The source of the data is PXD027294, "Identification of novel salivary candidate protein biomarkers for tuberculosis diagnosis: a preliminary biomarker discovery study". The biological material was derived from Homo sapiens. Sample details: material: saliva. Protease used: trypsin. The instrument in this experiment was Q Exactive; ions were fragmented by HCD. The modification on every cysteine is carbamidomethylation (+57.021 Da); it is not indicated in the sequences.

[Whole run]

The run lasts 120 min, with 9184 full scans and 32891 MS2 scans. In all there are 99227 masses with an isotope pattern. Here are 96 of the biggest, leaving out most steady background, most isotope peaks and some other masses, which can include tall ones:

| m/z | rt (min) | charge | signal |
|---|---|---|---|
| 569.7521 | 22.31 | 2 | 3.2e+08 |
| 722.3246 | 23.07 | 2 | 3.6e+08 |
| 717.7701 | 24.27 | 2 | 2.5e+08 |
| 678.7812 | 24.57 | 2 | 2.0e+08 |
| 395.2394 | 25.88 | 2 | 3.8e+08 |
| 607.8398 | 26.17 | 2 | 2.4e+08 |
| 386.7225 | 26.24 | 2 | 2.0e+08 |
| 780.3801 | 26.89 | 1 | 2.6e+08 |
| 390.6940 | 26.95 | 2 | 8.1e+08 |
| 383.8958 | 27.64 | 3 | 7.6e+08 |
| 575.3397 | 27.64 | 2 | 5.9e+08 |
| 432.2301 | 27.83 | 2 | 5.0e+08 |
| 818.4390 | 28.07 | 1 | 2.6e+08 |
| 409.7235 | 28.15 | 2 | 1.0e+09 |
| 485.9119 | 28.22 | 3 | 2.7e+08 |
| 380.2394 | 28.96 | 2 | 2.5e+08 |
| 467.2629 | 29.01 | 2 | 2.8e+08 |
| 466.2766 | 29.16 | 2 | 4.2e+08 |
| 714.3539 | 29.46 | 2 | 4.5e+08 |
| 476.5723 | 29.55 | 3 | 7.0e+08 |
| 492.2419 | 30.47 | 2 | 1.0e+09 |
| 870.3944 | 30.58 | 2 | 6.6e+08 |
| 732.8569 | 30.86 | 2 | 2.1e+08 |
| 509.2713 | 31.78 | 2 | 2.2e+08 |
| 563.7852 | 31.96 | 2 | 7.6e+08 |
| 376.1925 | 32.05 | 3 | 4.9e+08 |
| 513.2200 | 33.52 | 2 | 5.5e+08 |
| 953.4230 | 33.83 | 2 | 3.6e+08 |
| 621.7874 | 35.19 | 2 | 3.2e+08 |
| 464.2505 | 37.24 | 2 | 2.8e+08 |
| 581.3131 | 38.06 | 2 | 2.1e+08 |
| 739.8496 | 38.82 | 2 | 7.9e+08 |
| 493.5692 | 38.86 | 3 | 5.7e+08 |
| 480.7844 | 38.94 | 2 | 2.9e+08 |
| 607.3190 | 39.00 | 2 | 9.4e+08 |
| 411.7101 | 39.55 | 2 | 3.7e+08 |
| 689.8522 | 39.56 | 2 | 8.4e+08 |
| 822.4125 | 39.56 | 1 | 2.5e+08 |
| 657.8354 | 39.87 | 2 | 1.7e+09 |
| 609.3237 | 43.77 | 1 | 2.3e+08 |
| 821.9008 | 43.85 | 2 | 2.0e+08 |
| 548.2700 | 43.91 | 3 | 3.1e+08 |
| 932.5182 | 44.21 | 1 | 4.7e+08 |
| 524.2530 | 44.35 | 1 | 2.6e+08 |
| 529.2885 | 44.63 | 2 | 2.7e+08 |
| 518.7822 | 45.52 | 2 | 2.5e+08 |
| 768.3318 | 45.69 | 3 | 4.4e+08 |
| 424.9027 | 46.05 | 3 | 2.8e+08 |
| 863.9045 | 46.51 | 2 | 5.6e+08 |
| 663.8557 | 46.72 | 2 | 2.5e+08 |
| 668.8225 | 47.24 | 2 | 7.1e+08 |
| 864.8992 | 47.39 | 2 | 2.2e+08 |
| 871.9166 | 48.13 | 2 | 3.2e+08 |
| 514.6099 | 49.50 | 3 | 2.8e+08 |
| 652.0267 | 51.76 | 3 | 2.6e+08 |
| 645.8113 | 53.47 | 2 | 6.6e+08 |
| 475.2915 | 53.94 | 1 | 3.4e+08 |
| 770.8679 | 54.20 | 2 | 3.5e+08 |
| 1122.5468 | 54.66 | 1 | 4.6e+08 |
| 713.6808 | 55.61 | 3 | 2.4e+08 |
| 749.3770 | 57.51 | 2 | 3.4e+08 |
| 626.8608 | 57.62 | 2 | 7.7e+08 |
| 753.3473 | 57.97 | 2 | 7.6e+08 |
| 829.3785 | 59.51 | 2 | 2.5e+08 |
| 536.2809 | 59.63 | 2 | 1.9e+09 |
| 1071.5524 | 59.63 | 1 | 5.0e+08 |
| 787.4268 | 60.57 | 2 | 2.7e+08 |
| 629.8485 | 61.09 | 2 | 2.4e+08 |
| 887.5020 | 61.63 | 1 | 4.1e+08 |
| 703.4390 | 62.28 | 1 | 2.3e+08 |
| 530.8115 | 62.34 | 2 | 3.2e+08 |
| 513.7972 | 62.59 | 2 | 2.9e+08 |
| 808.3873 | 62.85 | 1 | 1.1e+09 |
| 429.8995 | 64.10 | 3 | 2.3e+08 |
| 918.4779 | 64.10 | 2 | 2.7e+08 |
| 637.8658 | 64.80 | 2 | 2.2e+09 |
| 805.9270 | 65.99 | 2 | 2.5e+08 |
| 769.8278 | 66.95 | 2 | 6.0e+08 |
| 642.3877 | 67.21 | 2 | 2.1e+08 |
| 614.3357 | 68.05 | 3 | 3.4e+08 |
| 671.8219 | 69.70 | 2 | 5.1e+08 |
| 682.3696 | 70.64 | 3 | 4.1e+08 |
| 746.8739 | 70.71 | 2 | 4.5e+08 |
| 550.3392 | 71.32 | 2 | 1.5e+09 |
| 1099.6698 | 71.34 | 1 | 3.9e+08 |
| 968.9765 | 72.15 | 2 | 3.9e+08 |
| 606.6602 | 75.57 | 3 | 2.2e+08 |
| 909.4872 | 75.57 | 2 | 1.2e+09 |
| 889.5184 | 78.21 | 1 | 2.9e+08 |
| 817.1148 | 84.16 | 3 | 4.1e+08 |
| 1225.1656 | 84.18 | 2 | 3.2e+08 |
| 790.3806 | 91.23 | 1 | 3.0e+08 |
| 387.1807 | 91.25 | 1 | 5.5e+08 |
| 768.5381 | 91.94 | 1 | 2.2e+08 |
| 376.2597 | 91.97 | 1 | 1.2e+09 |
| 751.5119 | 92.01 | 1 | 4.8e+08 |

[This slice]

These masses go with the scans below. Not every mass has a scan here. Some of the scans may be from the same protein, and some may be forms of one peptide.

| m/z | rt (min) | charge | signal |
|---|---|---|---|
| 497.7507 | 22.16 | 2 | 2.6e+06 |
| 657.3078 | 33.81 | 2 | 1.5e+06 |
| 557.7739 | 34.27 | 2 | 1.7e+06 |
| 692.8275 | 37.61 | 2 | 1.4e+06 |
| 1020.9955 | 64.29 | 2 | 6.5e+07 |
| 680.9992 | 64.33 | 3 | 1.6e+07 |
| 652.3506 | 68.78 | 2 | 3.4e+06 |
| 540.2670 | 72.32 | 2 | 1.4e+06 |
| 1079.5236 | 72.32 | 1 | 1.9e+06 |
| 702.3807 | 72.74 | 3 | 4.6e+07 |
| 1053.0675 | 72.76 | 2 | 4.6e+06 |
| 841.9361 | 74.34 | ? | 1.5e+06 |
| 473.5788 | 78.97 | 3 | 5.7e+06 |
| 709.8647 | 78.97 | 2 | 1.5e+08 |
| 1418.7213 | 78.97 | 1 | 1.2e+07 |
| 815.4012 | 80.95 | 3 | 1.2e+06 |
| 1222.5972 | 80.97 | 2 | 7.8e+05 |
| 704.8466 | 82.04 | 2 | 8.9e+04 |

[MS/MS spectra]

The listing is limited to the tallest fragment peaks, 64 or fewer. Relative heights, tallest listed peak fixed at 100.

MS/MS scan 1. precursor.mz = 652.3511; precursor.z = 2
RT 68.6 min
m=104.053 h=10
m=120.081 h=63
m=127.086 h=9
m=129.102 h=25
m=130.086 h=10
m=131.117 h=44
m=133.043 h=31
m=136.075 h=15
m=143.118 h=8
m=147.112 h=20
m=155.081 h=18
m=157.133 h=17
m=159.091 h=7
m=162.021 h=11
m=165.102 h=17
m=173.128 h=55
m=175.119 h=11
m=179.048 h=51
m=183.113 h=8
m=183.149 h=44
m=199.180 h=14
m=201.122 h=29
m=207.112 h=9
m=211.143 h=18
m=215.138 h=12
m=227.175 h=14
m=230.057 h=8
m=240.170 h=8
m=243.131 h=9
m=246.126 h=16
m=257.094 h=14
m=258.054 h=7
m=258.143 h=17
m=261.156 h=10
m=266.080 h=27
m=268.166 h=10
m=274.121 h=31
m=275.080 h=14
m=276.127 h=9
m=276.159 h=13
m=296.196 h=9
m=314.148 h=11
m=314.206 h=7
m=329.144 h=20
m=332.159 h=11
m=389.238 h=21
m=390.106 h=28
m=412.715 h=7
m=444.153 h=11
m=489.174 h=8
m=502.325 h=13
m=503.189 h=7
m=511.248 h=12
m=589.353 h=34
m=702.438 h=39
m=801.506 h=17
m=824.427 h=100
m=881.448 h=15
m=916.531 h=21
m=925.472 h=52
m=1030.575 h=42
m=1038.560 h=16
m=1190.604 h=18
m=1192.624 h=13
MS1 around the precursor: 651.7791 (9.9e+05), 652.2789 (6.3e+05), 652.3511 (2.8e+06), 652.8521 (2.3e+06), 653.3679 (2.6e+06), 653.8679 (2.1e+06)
Match: ICNDVLSLLEK (secure, 99%)
From: 14-3-3 protein zeta/delta (YWHAZ, P63104)
Explained peaks:
- 129.102: y1-18
- 130.086: y1-17
- 133.043: C(cam) immonium
- 147.112: y1
- 246.126: a2
- 258.143: y2-18
- 274.121: b2
- 296.196: int. LSL-18
- 314.206: int. LSL
- 329.144: int. NDV
- 389.238: y3
- 390.106: int. CND
- 489.174: int. CNDV
- 502.325: y4
- 503.189: b4
- 589.353: y5
- 702.438: y6
- 801.506: y7
- 916.531: y8
- 1030.575: y9
- 1190.604: y10

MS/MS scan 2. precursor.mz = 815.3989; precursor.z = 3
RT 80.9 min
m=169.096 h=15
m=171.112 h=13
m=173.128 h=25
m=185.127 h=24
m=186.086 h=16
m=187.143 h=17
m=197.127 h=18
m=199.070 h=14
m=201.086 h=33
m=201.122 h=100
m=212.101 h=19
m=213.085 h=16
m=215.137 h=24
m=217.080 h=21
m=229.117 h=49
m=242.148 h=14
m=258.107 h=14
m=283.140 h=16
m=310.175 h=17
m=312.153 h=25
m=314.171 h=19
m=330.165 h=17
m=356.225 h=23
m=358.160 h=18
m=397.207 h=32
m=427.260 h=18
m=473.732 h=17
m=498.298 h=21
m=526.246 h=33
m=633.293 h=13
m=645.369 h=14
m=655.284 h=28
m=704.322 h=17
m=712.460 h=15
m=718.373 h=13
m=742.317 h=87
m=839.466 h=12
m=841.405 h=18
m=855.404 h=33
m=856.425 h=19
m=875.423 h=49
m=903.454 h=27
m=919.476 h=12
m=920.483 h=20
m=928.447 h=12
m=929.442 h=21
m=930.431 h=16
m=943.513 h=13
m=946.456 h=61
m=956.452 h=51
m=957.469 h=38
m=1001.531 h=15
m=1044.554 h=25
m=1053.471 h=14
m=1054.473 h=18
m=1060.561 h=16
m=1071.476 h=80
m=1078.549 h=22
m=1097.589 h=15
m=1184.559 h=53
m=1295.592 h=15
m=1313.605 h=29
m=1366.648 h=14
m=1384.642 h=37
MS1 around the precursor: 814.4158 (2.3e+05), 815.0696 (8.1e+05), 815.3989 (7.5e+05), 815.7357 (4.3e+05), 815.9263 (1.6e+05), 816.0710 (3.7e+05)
Match: LAKTAFDEAIAELDTLSEESYK (probable, 90%)
From: 14-3-3 protein zeta/delta (YWHAZ, P63104)
Explained peaks:
- 185.127: b2
- 310.175: y2
- 312.153: int. LDT-18
- 314.171: int. EAI
- 330.165: int. LDT
- 358.160: int. ELD
- 397.207: y3
- 526.246: y4
- 655.284: y5
- 742.317: y6
- 855.404: y7
- 956.452: y8
- 1053.471: y9-18
- 1054.473: y9-18 iso1
- 1060.561: b10
- 1071.476: y9
- 1184.559: y10
- 1295.592: y11-18
- 1313.605: y11
- 1384.642: y12

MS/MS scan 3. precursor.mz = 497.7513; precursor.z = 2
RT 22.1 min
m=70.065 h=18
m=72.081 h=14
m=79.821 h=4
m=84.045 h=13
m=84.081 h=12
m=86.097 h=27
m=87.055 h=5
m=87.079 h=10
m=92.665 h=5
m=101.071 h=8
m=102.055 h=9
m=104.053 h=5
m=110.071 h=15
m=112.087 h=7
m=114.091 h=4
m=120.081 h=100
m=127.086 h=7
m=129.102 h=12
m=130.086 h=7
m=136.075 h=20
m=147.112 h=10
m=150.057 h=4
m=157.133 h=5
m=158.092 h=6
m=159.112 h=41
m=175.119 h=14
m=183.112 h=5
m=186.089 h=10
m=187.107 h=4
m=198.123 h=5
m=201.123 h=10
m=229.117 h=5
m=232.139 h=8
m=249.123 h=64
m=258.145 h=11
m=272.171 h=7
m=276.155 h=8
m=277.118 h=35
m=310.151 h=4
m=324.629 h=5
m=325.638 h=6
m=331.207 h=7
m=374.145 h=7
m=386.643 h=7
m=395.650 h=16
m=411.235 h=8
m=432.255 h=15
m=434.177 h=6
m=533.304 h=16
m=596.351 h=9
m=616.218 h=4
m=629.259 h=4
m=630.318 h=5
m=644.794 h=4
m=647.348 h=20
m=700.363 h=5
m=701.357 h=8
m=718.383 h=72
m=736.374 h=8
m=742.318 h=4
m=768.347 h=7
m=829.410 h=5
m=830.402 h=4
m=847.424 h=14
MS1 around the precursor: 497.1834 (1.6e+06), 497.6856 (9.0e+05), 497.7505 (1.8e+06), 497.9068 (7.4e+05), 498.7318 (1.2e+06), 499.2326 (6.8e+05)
Match: FEANTTVGR (secure, 99%)
From: Peroxiredoxin-6 (PRDX6, P30041)
Explained peaks:
- 72.081: V immonium
- 84.045: E-18 immonium
- 87.055: N immonium
- 102.055: E immonium
- 112.087: R-17 immonium
- 120.081: F immonium
- 158.092: y1-17
- 175.119: y1
- 183.112: int. TV-18
- 201.123: int. TV
- 232.139: y2
- 249.123: a2
- 258.145: int. TVG
- 277.118: b2
- 331.207: y3
- 432.255: y4
- 533.304: y5
- 630.318: y6-17
- 647.348: y6
- 701.357: y7-17
- 718.383: y7
- 829.410: y8-18
- 830.402: y8-17
- 847.424: y8

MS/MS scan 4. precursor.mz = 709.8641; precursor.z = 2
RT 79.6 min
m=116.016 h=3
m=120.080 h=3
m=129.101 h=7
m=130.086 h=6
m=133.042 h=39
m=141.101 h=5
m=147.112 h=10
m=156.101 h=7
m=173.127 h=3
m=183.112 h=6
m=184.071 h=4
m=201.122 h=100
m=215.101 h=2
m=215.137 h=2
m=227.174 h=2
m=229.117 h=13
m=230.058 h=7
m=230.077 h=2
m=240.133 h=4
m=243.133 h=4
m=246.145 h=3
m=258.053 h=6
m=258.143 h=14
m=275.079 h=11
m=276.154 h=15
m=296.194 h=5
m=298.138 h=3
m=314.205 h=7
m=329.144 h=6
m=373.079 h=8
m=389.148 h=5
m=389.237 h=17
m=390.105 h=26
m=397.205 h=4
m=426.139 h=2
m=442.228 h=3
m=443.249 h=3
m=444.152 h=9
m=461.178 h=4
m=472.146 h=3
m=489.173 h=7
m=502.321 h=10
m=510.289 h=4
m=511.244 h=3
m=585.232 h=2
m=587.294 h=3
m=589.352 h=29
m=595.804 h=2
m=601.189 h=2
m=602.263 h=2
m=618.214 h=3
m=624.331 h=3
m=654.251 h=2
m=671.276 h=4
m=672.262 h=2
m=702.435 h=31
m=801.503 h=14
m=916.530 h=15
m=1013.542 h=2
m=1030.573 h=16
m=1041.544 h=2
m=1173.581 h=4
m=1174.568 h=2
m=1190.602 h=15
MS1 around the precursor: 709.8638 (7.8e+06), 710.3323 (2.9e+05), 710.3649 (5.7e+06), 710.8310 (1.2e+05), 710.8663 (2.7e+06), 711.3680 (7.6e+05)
Relative to scan 1, the neutral mass is about 115.03 Da heavier. Recurring here: that scan's y3, y4, y5, y6, y7, y8, y9 and y10. Shifted by that mass: scan 1's b2 to 389.148 (b3 here), b4 to 618.214 (b5 here).
Match: DICNDVLSLLEK (secure, 99%)
From: 14-3-3 protein zeta/delta (YWHAZ, P63104)
Explained peaks:
- 129.101: y1-18
- 130.086: y1-17
- 133.042: C(cam) immonium
- 147.112: y1
- 201.122: a2
- 215.101: int. DV
- 215.137: int. LE-28
- 227.174: int. LL
- 229.117: b2
- 230.077: int. ND
- 243.133: int. LE
- 258.143: y2-18
- 275.079: int. CN
- 276.154: y2
- 296.194: int. LSL-18
- 314.205: int. LSL
- 329.144: int. NDV
- 389.148: b3
- 389.237: y3
- 390.105: int. CND
- 442.228: int. NDVL
- 443.249: int. SLLE
- 489.173: int. CNDV
- 502.321: y4
- 587.294: y10-17^2
- 589.352: y5
- 595.804: y10^2
- 601.189: b5-17
- 618.214: b5
- 702.435: y6
- 801.503: y7
- 916.530: y8
- 1013.542: y9-17
- 1030.573: y9
- 1173.581: y10-17
- 1190.602: y10

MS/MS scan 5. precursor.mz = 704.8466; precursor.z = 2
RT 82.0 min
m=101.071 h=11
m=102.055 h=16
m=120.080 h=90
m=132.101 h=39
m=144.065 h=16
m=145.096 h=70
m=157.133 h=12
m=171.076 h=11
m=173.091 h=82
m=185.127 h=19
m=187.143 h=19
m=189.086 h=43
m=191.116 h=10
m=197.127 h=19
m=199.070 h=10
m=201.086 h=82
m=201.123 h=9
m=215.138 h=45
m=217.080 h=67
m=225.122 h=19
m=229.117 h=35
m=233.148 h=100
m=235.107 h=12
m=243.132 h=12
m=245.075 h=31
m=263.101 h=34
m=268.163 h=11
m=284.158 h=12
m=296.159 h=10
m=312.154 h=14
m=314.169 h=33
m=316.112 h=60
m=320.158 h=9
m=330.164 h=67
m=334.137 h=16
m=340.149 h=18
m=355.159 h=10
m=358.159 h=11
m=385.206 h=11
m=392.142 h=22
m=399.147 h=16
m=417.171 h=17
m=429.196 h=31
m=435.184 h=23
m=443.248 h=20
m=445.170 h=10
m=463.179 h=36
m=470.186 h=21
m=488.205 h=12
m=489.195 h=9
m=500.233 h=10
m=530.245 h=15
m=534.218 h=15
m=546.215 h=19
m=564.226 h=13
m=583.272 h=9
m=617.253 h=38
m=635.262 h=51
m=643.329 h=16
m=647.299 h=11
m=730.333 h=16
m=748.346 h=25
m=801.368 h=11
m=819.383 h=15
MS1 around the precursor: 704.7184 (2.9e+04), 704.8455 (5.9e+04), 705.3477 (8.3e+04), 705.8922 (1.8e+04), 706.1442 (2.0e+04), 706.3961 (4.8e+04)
Match: TAFDEAIAELDTL (secure, 99%)
From: 14-3-3 protein zeta/delta (YWHAZ, P63104) (or a close relative)
Explained peaks:
- 102.055: E immonium
- 120.080: F immonium
- 132.101: y1
- 145.096: a2
- 157.133: int. AI-28
- 173.091: b2
- 185.127: int. AI
- 189.086: int. DT-28
- 199.070: int. DT-18
- 201.086: int. EA
- 201.123: int. LD-28
- 215.138: y2-18
- 217.080: int. DT
- 225.122: int. EL-18
- 229.117: int. LD
- 233.148: y2
- 235.107: int. FD-28
- 243.132: int. EL
- 245.075: int. DE
- 263.101: int. FD
- 296.159: int. EAI-18
- 314.169: int. EAI
- 316.112: int. DEA
- 320.158: b3
- 330.164: y3-18
- 334.137: int. AFD
- 340.149: int. ELD-18
- 358.159: int. ELD
- 385.206: int. EAIA
- 392.142: int. FDE
- 417.171: b4-18
- 429.196: int. DEAI
- 435.184: b4
- 443.248: y4-18
- 463.179: int. AFDE
- 546.215: b5-18
- 564.226: b5
- 617.253: b6-18
- 635.262: b6
- 643.329: y6-18
- 730.333: b7-18
- 748.346: b7
- 801.368: b8-18
- 819.383: b8

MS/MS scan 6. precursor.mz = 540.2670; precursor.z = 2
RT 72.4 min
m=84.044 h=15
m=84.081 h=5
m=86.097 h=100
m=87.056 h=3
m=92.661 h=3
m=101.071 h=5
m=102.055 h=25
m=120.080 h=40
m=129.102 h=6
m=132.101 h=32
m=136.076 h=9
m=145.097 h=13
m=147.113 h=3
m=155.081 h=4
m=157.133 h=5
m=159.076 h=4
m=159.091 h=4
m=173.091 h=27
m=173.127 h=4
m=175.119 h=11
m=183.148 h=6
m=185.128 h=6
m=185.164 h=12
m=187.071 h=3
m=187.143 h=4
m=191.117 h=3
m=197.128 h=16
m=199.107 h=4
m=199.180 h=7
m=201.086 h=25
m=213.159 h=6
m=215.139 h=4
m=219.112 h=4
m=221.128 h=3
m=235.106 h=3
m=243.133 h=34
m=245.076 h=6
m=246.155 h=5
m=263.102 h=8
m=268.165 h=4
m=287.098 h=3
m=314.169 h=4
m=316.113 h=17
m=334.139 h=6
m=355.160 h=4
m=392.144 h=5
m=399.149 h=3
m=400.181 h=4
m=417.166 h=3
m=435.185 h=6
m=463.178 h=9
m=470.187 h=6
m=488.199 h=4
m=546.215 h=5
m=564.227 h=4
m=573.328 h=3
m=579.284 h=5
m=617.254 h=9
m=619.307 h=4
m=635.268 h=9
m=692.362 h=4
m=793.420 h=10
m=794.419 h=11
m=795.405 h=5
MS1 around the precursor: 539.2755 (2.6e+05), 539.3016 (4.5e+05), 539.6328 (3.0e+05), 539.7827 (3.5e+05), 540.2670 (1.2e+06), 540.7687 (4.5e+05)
Relative to scan 5, this peptide measures about 329.16 Da lighter. Recurring here: scan 5's b2, b4, b5, b6 and y1.
Match: TAFDEAIAEL (secure, 99%)
From: 14-3-3 protein zeta/delta (YWHAZ, P63104) (or a close relative)
Explained peaks:
- 84.044: E-18 immonium
- 86.097: L/I immonium
- 102.055: E immonium
- 120.080: F immonium
- 132.101: y1
- 145.097: a2
- 155.081: b2-18
- 157.133: int. AI-28
- 173.091: b2
- 185.128: int. AI
- 191.117: int. AF-28
- 201.086: int. EA
- 219.112: int. AF
- 235.106: int. FD-28
- 243.133: y2-18
- 245.076: int. DE
- 263.102: int. FD
- 314.169: y3-18
- 316.113: int. DEA
- 334.139: int. AFD
- 392.144: int. FDE
- 435.185: b4
- 463.178: int. AFDE
- 546.215: b5-18
- 564.227: b5
- 617.254: b6-18
- 635.268: b6

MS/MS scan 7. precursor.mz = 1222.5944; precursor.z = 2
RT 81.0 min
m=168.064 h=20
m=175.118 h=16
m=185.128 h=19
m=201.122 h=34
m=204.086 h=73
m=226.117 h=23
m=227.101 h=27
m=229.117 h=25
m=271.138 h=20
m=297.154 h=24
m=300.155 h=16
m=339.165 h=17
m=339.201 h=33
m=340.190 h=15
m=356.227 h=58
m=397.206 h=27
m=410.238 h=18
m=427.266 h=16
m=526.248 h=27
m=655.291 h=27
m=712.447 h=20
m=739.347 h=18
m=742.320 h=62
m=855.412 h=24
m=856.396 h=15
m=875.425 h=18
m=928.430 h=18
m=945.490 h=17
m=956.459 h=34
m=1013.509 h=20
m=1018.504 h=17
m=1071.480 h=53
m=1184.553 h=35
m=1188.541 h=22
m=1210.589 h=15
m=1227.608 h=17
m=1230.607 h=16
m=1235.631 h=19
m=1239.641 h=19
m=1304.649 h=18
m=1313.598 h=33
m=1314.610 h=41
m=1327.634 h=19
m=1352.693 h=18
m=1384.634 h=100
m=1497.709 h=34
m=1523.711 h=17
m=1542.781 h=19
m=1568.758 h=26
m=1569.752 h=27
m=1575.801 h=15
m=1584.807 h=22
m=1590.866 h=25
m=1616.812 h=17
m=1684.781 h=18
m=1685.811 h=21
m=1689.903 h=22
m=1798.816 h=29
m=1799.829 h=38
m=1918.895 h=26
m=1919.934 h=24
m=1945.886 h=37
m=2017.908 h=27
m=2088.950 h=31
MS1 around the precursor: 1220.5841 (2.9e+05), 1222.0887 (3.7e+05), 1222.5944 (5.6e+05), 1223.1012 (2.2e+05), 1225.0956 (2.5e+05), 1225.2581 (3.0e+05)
Same neutral mass as scan 2, at another charge and at about the same time. The peaks in common include scan 2's y5, y6, y7, y8, y9, y10, y11 and y12.
Match: LAKTAFDEAIAELDTLSEESYK (probable, 90%)
From: 14-3-3 protein zeta/delta (YWHAZ, P63104)
Explained peaks:
- 185.128: b2
- 397.206: y3
- 526.248: y4
- 655.291: y5
- 742.320: y6
- 855.412: y7
- 956.459: y8
- 1071.480: y9
- 1184.553: y10
- 1313.598: y11
- 1314.610: y11 iso1
- 1384.634: y12
- 1497.709: y13
- 1568.758: y14
- 1569.752: y14 iso1

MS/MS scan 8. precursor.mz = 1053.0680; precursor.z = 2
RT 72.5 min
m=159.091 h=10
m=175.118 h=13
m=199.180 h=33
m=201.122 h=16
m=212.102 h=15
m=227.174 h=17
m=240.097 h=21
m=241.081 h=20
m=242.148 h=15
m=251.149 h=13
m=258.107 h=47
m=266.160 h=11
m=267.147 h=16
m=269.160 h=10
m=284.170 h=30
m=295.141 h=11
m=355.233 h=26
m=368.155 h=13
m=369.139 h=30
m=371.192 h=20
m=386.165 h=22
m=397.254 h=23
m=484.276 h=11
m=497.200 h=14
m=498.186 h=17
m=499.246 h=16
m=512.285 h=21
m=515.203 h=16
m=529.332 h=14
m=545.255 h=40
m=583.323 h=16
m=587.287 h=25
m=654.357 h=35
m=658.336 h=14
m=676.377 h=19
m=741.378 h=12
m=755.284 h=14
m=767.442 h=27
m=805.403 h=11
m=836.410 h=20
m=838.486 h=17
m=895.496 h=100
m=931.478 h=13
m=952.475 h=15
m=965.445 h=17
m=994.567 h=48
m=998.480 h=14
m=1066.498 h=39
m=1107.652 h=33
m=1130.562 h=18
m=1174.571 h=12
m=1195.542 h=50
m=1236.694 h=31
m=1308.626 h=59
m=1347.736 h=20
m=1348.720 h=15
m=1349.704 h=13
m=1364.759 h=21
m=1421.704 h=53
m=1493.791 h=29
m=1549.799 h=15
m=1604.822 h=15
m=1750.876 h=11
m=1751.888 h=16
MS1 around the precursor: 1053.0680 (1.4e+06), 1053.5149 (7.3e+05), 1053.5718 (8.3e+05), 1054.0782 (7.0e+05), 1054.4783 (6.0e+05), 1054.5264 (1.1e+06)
Match: LIQEQEQELVGALAADLHK (secure, 99%)
From: Aldehyde dehydrogenase, dimeric NADP-preferring (ALDH3A1, P30838)
Explained peaks:
- 199.180: a2
- 227.174: b2
- 240.097: int. QE-18
- 242.148: int. IQ
- 251.149: int. LH
- 258.107: int. QE
- 266.160: y2-18
- 267.147: y2-17
- 284.170: y2
- 355.233: b3
- 368.155: int. QEQ-18
- 371.192: int. IQE
- 386.165: int. QEQ
- 397.254: y3
- 484.276: b4
- 512.285: y4
- 583.323: y5
- 654.357: y6
- 741.378: b6
- 767.442: y7
- 838.486: y8
- 895.496: y9
- 931.478: y17-17^2
- 994.567: y10
- 998.480: b8
- 1107.652: y11
- 1236.694: y12
- 1347.736: y13-17
- 1364.759: y13
- 1493.791: y14
- 1604.822: y15-17
- 1750.876: y16
- 1751.888: y16 iso1

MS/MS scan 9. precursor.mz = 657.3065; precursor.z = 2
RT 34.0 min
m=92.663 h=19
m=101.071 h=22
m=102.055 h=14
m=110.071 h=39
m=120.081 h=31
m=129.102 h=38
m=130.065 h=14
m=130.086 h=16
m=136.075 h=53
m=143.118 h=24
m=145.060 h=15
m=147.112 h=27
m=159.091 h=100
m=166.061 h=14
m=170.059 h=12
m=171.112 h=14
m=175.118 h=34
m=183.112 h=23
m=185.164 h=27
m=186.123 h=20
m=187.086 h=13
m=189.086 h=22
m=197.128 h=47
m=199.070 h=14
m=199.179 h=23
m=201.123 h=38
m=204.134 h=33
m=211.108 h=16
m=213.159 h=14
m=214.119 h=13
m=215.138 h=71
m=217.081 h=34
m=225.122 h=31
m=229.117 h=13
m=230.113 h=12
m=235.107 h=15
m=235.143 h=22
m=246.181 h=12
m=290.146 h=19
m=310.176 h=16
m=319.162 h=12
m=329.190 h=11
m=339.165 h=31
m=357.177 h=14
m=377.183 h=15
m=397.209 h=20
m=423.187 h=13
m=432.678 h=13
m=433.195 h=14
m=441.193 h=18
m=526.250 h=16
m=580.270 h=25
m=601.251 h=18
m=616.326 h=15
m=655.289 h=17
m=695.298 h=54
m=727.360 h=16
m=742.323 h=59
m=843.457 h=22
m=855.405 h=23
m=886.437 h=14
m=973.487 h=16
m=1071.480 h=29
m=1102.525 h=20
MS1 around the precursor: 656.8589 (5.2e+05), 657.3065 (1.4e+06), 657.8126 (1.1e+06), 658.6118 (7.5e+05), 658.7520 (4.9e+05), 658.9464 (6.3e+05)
Relative to scan 7, this peptide measures about 1130.58 Da lighter. The peaks in common include that scan's y3, y4, y5, y6, y7 and y9.
Match: ELDTLSEESYK (secure, 99%)
From: 14-3-3 protein zeta/delta (YWHAZ, P63104) (or a close relative)
Explained peaks:
- 102.055: a1
- 129.102: y1-18
- 130.086: y1-17
- 136.075: Y immonium
- 147.112: y1
- 215.138: a2
- 225.122: b2-18
- 310.176: y2
- 397.209: y3
- 441.193: b4-18
- 526.250: y4
- 655.289: y5
- 742.323: y6
- 855.405: y7
- 1071.480: y9

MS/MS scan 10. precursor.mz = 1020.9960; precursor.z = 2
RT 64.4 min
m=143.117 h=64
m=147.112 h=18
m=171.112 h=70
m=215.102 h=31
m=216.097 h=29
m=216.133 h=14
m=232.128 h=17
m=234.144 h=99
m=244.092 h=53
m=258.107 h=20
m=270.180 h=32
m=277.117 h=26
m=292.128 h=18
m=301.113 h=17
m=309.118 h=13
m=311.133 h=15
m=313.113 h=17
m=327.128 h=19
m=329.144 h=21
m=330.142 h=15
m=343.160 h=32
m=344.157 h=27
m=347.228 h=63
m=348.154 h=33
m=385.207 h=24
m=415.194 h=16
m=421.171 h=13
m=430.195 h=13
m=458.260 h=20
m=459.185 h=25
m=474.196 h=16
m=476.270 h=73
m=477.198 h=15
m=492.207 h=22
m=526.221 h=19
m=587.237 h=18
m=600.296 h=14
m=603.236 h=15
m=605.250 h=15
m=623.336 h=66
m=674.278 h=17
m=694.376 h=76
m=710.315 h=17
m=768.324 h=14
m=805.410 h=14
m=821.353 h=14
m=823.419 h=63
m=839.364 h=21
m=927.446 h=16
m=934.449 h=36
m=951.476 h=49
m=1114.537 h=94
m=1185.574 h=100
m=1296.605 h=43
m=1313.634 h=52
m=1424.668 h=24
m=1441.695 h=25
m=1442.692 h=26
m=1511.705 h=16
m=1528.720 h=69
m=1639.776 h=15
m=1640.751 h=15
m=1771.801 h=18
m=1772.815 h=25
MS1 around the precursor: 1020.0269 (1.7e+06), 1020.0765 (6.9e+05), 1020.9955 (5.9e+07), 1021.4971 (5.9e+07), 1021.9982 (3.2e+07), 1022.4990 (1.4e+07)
Match: GIVDQSQQAYQEAFEISK (secure, 99%)
From: 14-3-3 protein zeta/delta (YWHAZ, P63104)
Explained peaks:
- 143.117: a2
- 147.112: y1
- 171.112: b2
- 215.102: int. VD
- 216.097: int. QS
- 216.133: y2-18
- 234.144: y2
- 244.092: int. DQ
- 258.107: int. QE
- 270.180: b3
- 277.117: int. FE
- 292.128: int. YQ
- 311.133: int. QEA-18
- 329.144: int. QEA
- 330.142: int. EAF-18
- 343.160: int. VDQ
- 344.157: int. QSQ
- 347.228: y3
- 348.154: int. EAF
- 385.207: b4
- 415.194: int. SQQA
- 421.171: int. YQE
- 430.195: int. VDQS
- 458.260: y4-18
- 459.185: int. DQSQ
- 476.270: y4
- 477.198: int. EAFE
- 492.207: int. AYQE
- 600.296: b6
- 623.336: y5
- 694.376: y6
- 805.410: y7-18
- 823.419: y7
- 927.446: b9
- 934.449: y8-17
- 951.476: y8
- 1114.537: y9
- 1185.574: y10
- 1296.605: y11-17
- 1313.634: y11
- 1424.668: y12-17
- 1441.695: y12
- 1442.692: y12 iso1
- 1511.705: y13-17
- 1528.720: y13
- 1771.801: y15
- 1772.815: y15 iso1

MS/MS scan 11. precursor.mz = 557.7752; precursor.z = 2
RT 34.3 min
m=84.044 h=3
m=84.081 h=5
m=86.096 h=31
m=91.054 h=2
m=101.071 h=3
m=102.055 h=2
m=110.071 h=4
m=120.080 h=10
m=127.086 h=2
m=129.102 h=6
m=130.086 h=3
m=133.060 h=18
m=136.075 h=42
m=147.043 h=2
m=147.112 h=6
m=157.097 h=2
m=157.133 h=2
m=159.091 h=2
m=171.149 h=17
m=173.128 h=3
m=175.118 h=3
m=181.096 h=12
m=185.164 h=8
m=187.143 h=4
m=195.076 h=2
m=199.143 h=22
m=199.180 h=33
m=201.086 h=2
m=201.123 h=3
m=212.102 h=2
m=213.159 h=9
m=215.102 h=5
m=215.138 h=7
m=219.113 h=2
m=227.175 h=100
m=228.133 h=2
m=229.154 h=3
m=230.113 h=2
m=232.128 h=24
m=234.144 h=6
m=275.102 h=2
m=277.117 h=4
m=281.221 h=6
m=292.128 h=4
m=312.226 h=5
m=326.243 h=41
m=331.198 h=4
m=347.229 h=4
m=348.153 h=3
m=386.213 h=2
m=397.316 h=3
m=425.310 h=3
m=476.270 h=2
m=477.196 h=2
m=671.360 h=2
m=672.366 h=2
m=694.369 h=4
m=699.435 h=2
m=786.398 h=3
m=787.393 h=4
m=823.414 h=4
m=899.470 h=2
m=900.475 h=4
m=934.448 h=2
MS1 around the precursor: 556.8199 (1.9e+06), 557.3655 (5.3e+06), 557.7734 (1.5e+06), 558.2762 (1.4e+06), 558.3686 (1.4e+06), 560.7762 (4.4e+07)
Relative to scan 10, this peptide measures about 926.44 Da lighter. Recurring here: that scan's y1, y2, y3, y4, y6 and y7.
Match: YQEAFEISK (probable, 90%)
From: 14-3-3 protein zeta/delta (YWHAZ, P63104) (or a close relative)
Explained peaks:
- 84.044: E-18 immonium
- 84.081: K-17 immonium
- 86.096: L/I immonium
- 101.071: Q immonium
- 102.055: E immonium
- 120.080: F immonium
- 129.102: y1-18
- 130.086: y1-17
- 136.075: Y immonium
- 147.112: y1
- 234.144: y2
- 275.102: b2-17
- 292.128: b2
- 347.229: y3
- 348.153: int. EAF
- 476.270: y4
- 477.196: int. EAFE
- 694.369: y6
- 823.414: y7
- 934.448: y8-17

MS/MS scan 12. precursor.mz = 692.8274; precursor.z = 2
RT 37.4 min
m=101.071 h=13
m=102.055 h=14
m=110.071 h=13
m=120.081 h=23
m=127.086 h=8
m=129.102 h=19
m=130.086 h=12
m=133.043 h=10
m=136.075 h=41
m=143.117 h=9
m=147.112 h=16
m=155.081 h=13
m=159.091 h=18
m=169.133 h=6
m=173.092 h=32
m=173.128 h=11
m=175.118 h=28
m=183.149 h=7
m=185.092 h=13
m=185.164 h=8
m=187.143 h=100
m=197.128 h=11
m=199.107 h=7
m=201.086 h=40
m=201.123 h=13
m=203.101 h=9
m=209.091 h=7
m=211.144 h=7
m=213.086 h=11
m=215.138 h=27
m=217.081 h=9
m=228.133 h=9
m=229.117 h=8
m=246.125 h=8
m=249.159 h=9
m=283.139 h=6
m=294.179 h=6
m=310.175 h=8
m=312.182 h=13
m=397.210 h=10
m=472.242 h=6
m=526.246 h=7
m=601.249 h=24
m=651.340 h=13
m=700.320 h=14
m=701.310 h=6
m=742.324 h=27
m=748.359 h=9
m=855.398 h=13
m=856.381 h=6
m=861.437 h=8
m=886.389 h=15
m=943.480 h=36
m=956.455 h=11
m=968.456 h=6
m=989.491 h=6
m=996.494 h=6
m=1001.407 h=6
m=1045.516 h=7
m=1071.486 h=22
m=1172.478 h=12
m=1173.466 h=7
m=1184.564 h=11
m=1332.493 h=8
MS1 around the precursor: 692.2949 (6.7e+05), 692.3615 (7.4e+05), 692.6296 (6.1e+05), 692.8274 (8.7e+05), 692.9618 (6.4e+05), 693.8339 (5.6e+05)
Relative to scan 9, the neutral mass is about 71.04 Da heavier. Shared peaks include that scan's y1, y2, y3, y4, y6, y7 and y9.
Match: AELDTLSEESYK (secure, 99%)
From: 14-3-3 protein zeta/delta (YWHAZ, P63104) (or a close relative)
Explained peaks:
- 102.055: E immonium
- 129.102: y1-18
- 130.086: y1-17
- 136.075: Y immonium
- 147.112: y1
- 173.092: a2
- 201.086: b2
- 310.175: y2
- 397.210: y3
- 526.246: y4
- 742.324: y6
- 855.398: y7
- 956.455: y8
- 1071.486: y9
- 1184.564: y10

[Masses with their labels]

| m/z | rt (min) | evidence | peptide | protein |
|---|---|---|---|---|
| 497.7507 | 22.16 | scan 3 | FEANTTVGR | PRDX6 |
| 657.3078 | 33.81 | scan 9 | ELDTLSEESYK | YWHAZ (or a close relative) |
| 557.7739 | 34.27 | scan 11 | YQEAFEISK | YWHAZ (or a close relative) |
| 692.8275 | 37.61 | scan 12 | AELDTLSEESYK | YWHAZ (or a close relative) |
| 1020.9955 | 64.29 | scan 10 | GIVDQSQQAYQEAFEISK | YWHAZ |
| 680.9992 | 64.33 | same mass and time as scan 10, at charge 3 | GIVDQSQQAYQEAFEISK | YWHAZ |
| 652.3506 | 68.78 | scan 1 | ICNDVLSLLEK | YWHAZ |
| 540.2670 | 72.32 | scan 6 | TAFDEAIAEL | YWHAZ (or a close relative) |
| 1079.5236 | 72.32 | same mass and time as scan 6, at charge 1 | TAFDEAIAEL | YWHAZ (or a close relative) |
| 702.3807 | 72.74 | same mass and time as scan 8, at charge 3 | LIQEQEQELVGALAADLHK | ALDH3A1 |
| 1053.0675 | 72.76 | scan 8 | LIQEQEQELVGALAADLHK | ALDH3A1 |
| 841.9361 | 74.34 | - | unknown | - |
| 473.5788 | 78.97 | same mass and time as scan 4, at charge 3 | DICNDVLSLLEK | YWHAZ |
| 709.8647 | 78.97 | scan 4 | DICNDVLSLLEK | YWHAZ |
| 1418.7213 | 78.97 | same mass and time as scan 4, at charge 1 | DICNDVLSLLEK | YWHAZ |
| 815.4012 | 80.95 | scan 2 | LAKTAFDEAIAELDTLSEESYK | YWHAZ |
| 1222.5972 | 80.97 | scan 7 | LAKTAFDEAIAELDTLSEESYK | YWHAZ |
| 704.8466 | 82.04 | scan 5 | TAFDEAIAELDTL | YWHAZ (or a close relative) |

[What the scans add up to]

- Scans 1, 2, 4, 5, 6, 7, 9, 10, 11 and 12: 9 peptides of 14-3-3 protein zeta/delta (YWHAZ, P63104). These scans cover residues 92-103, 140-157 and 191-212 of its 245 residues. 5 of the peptides could also come from a close relative.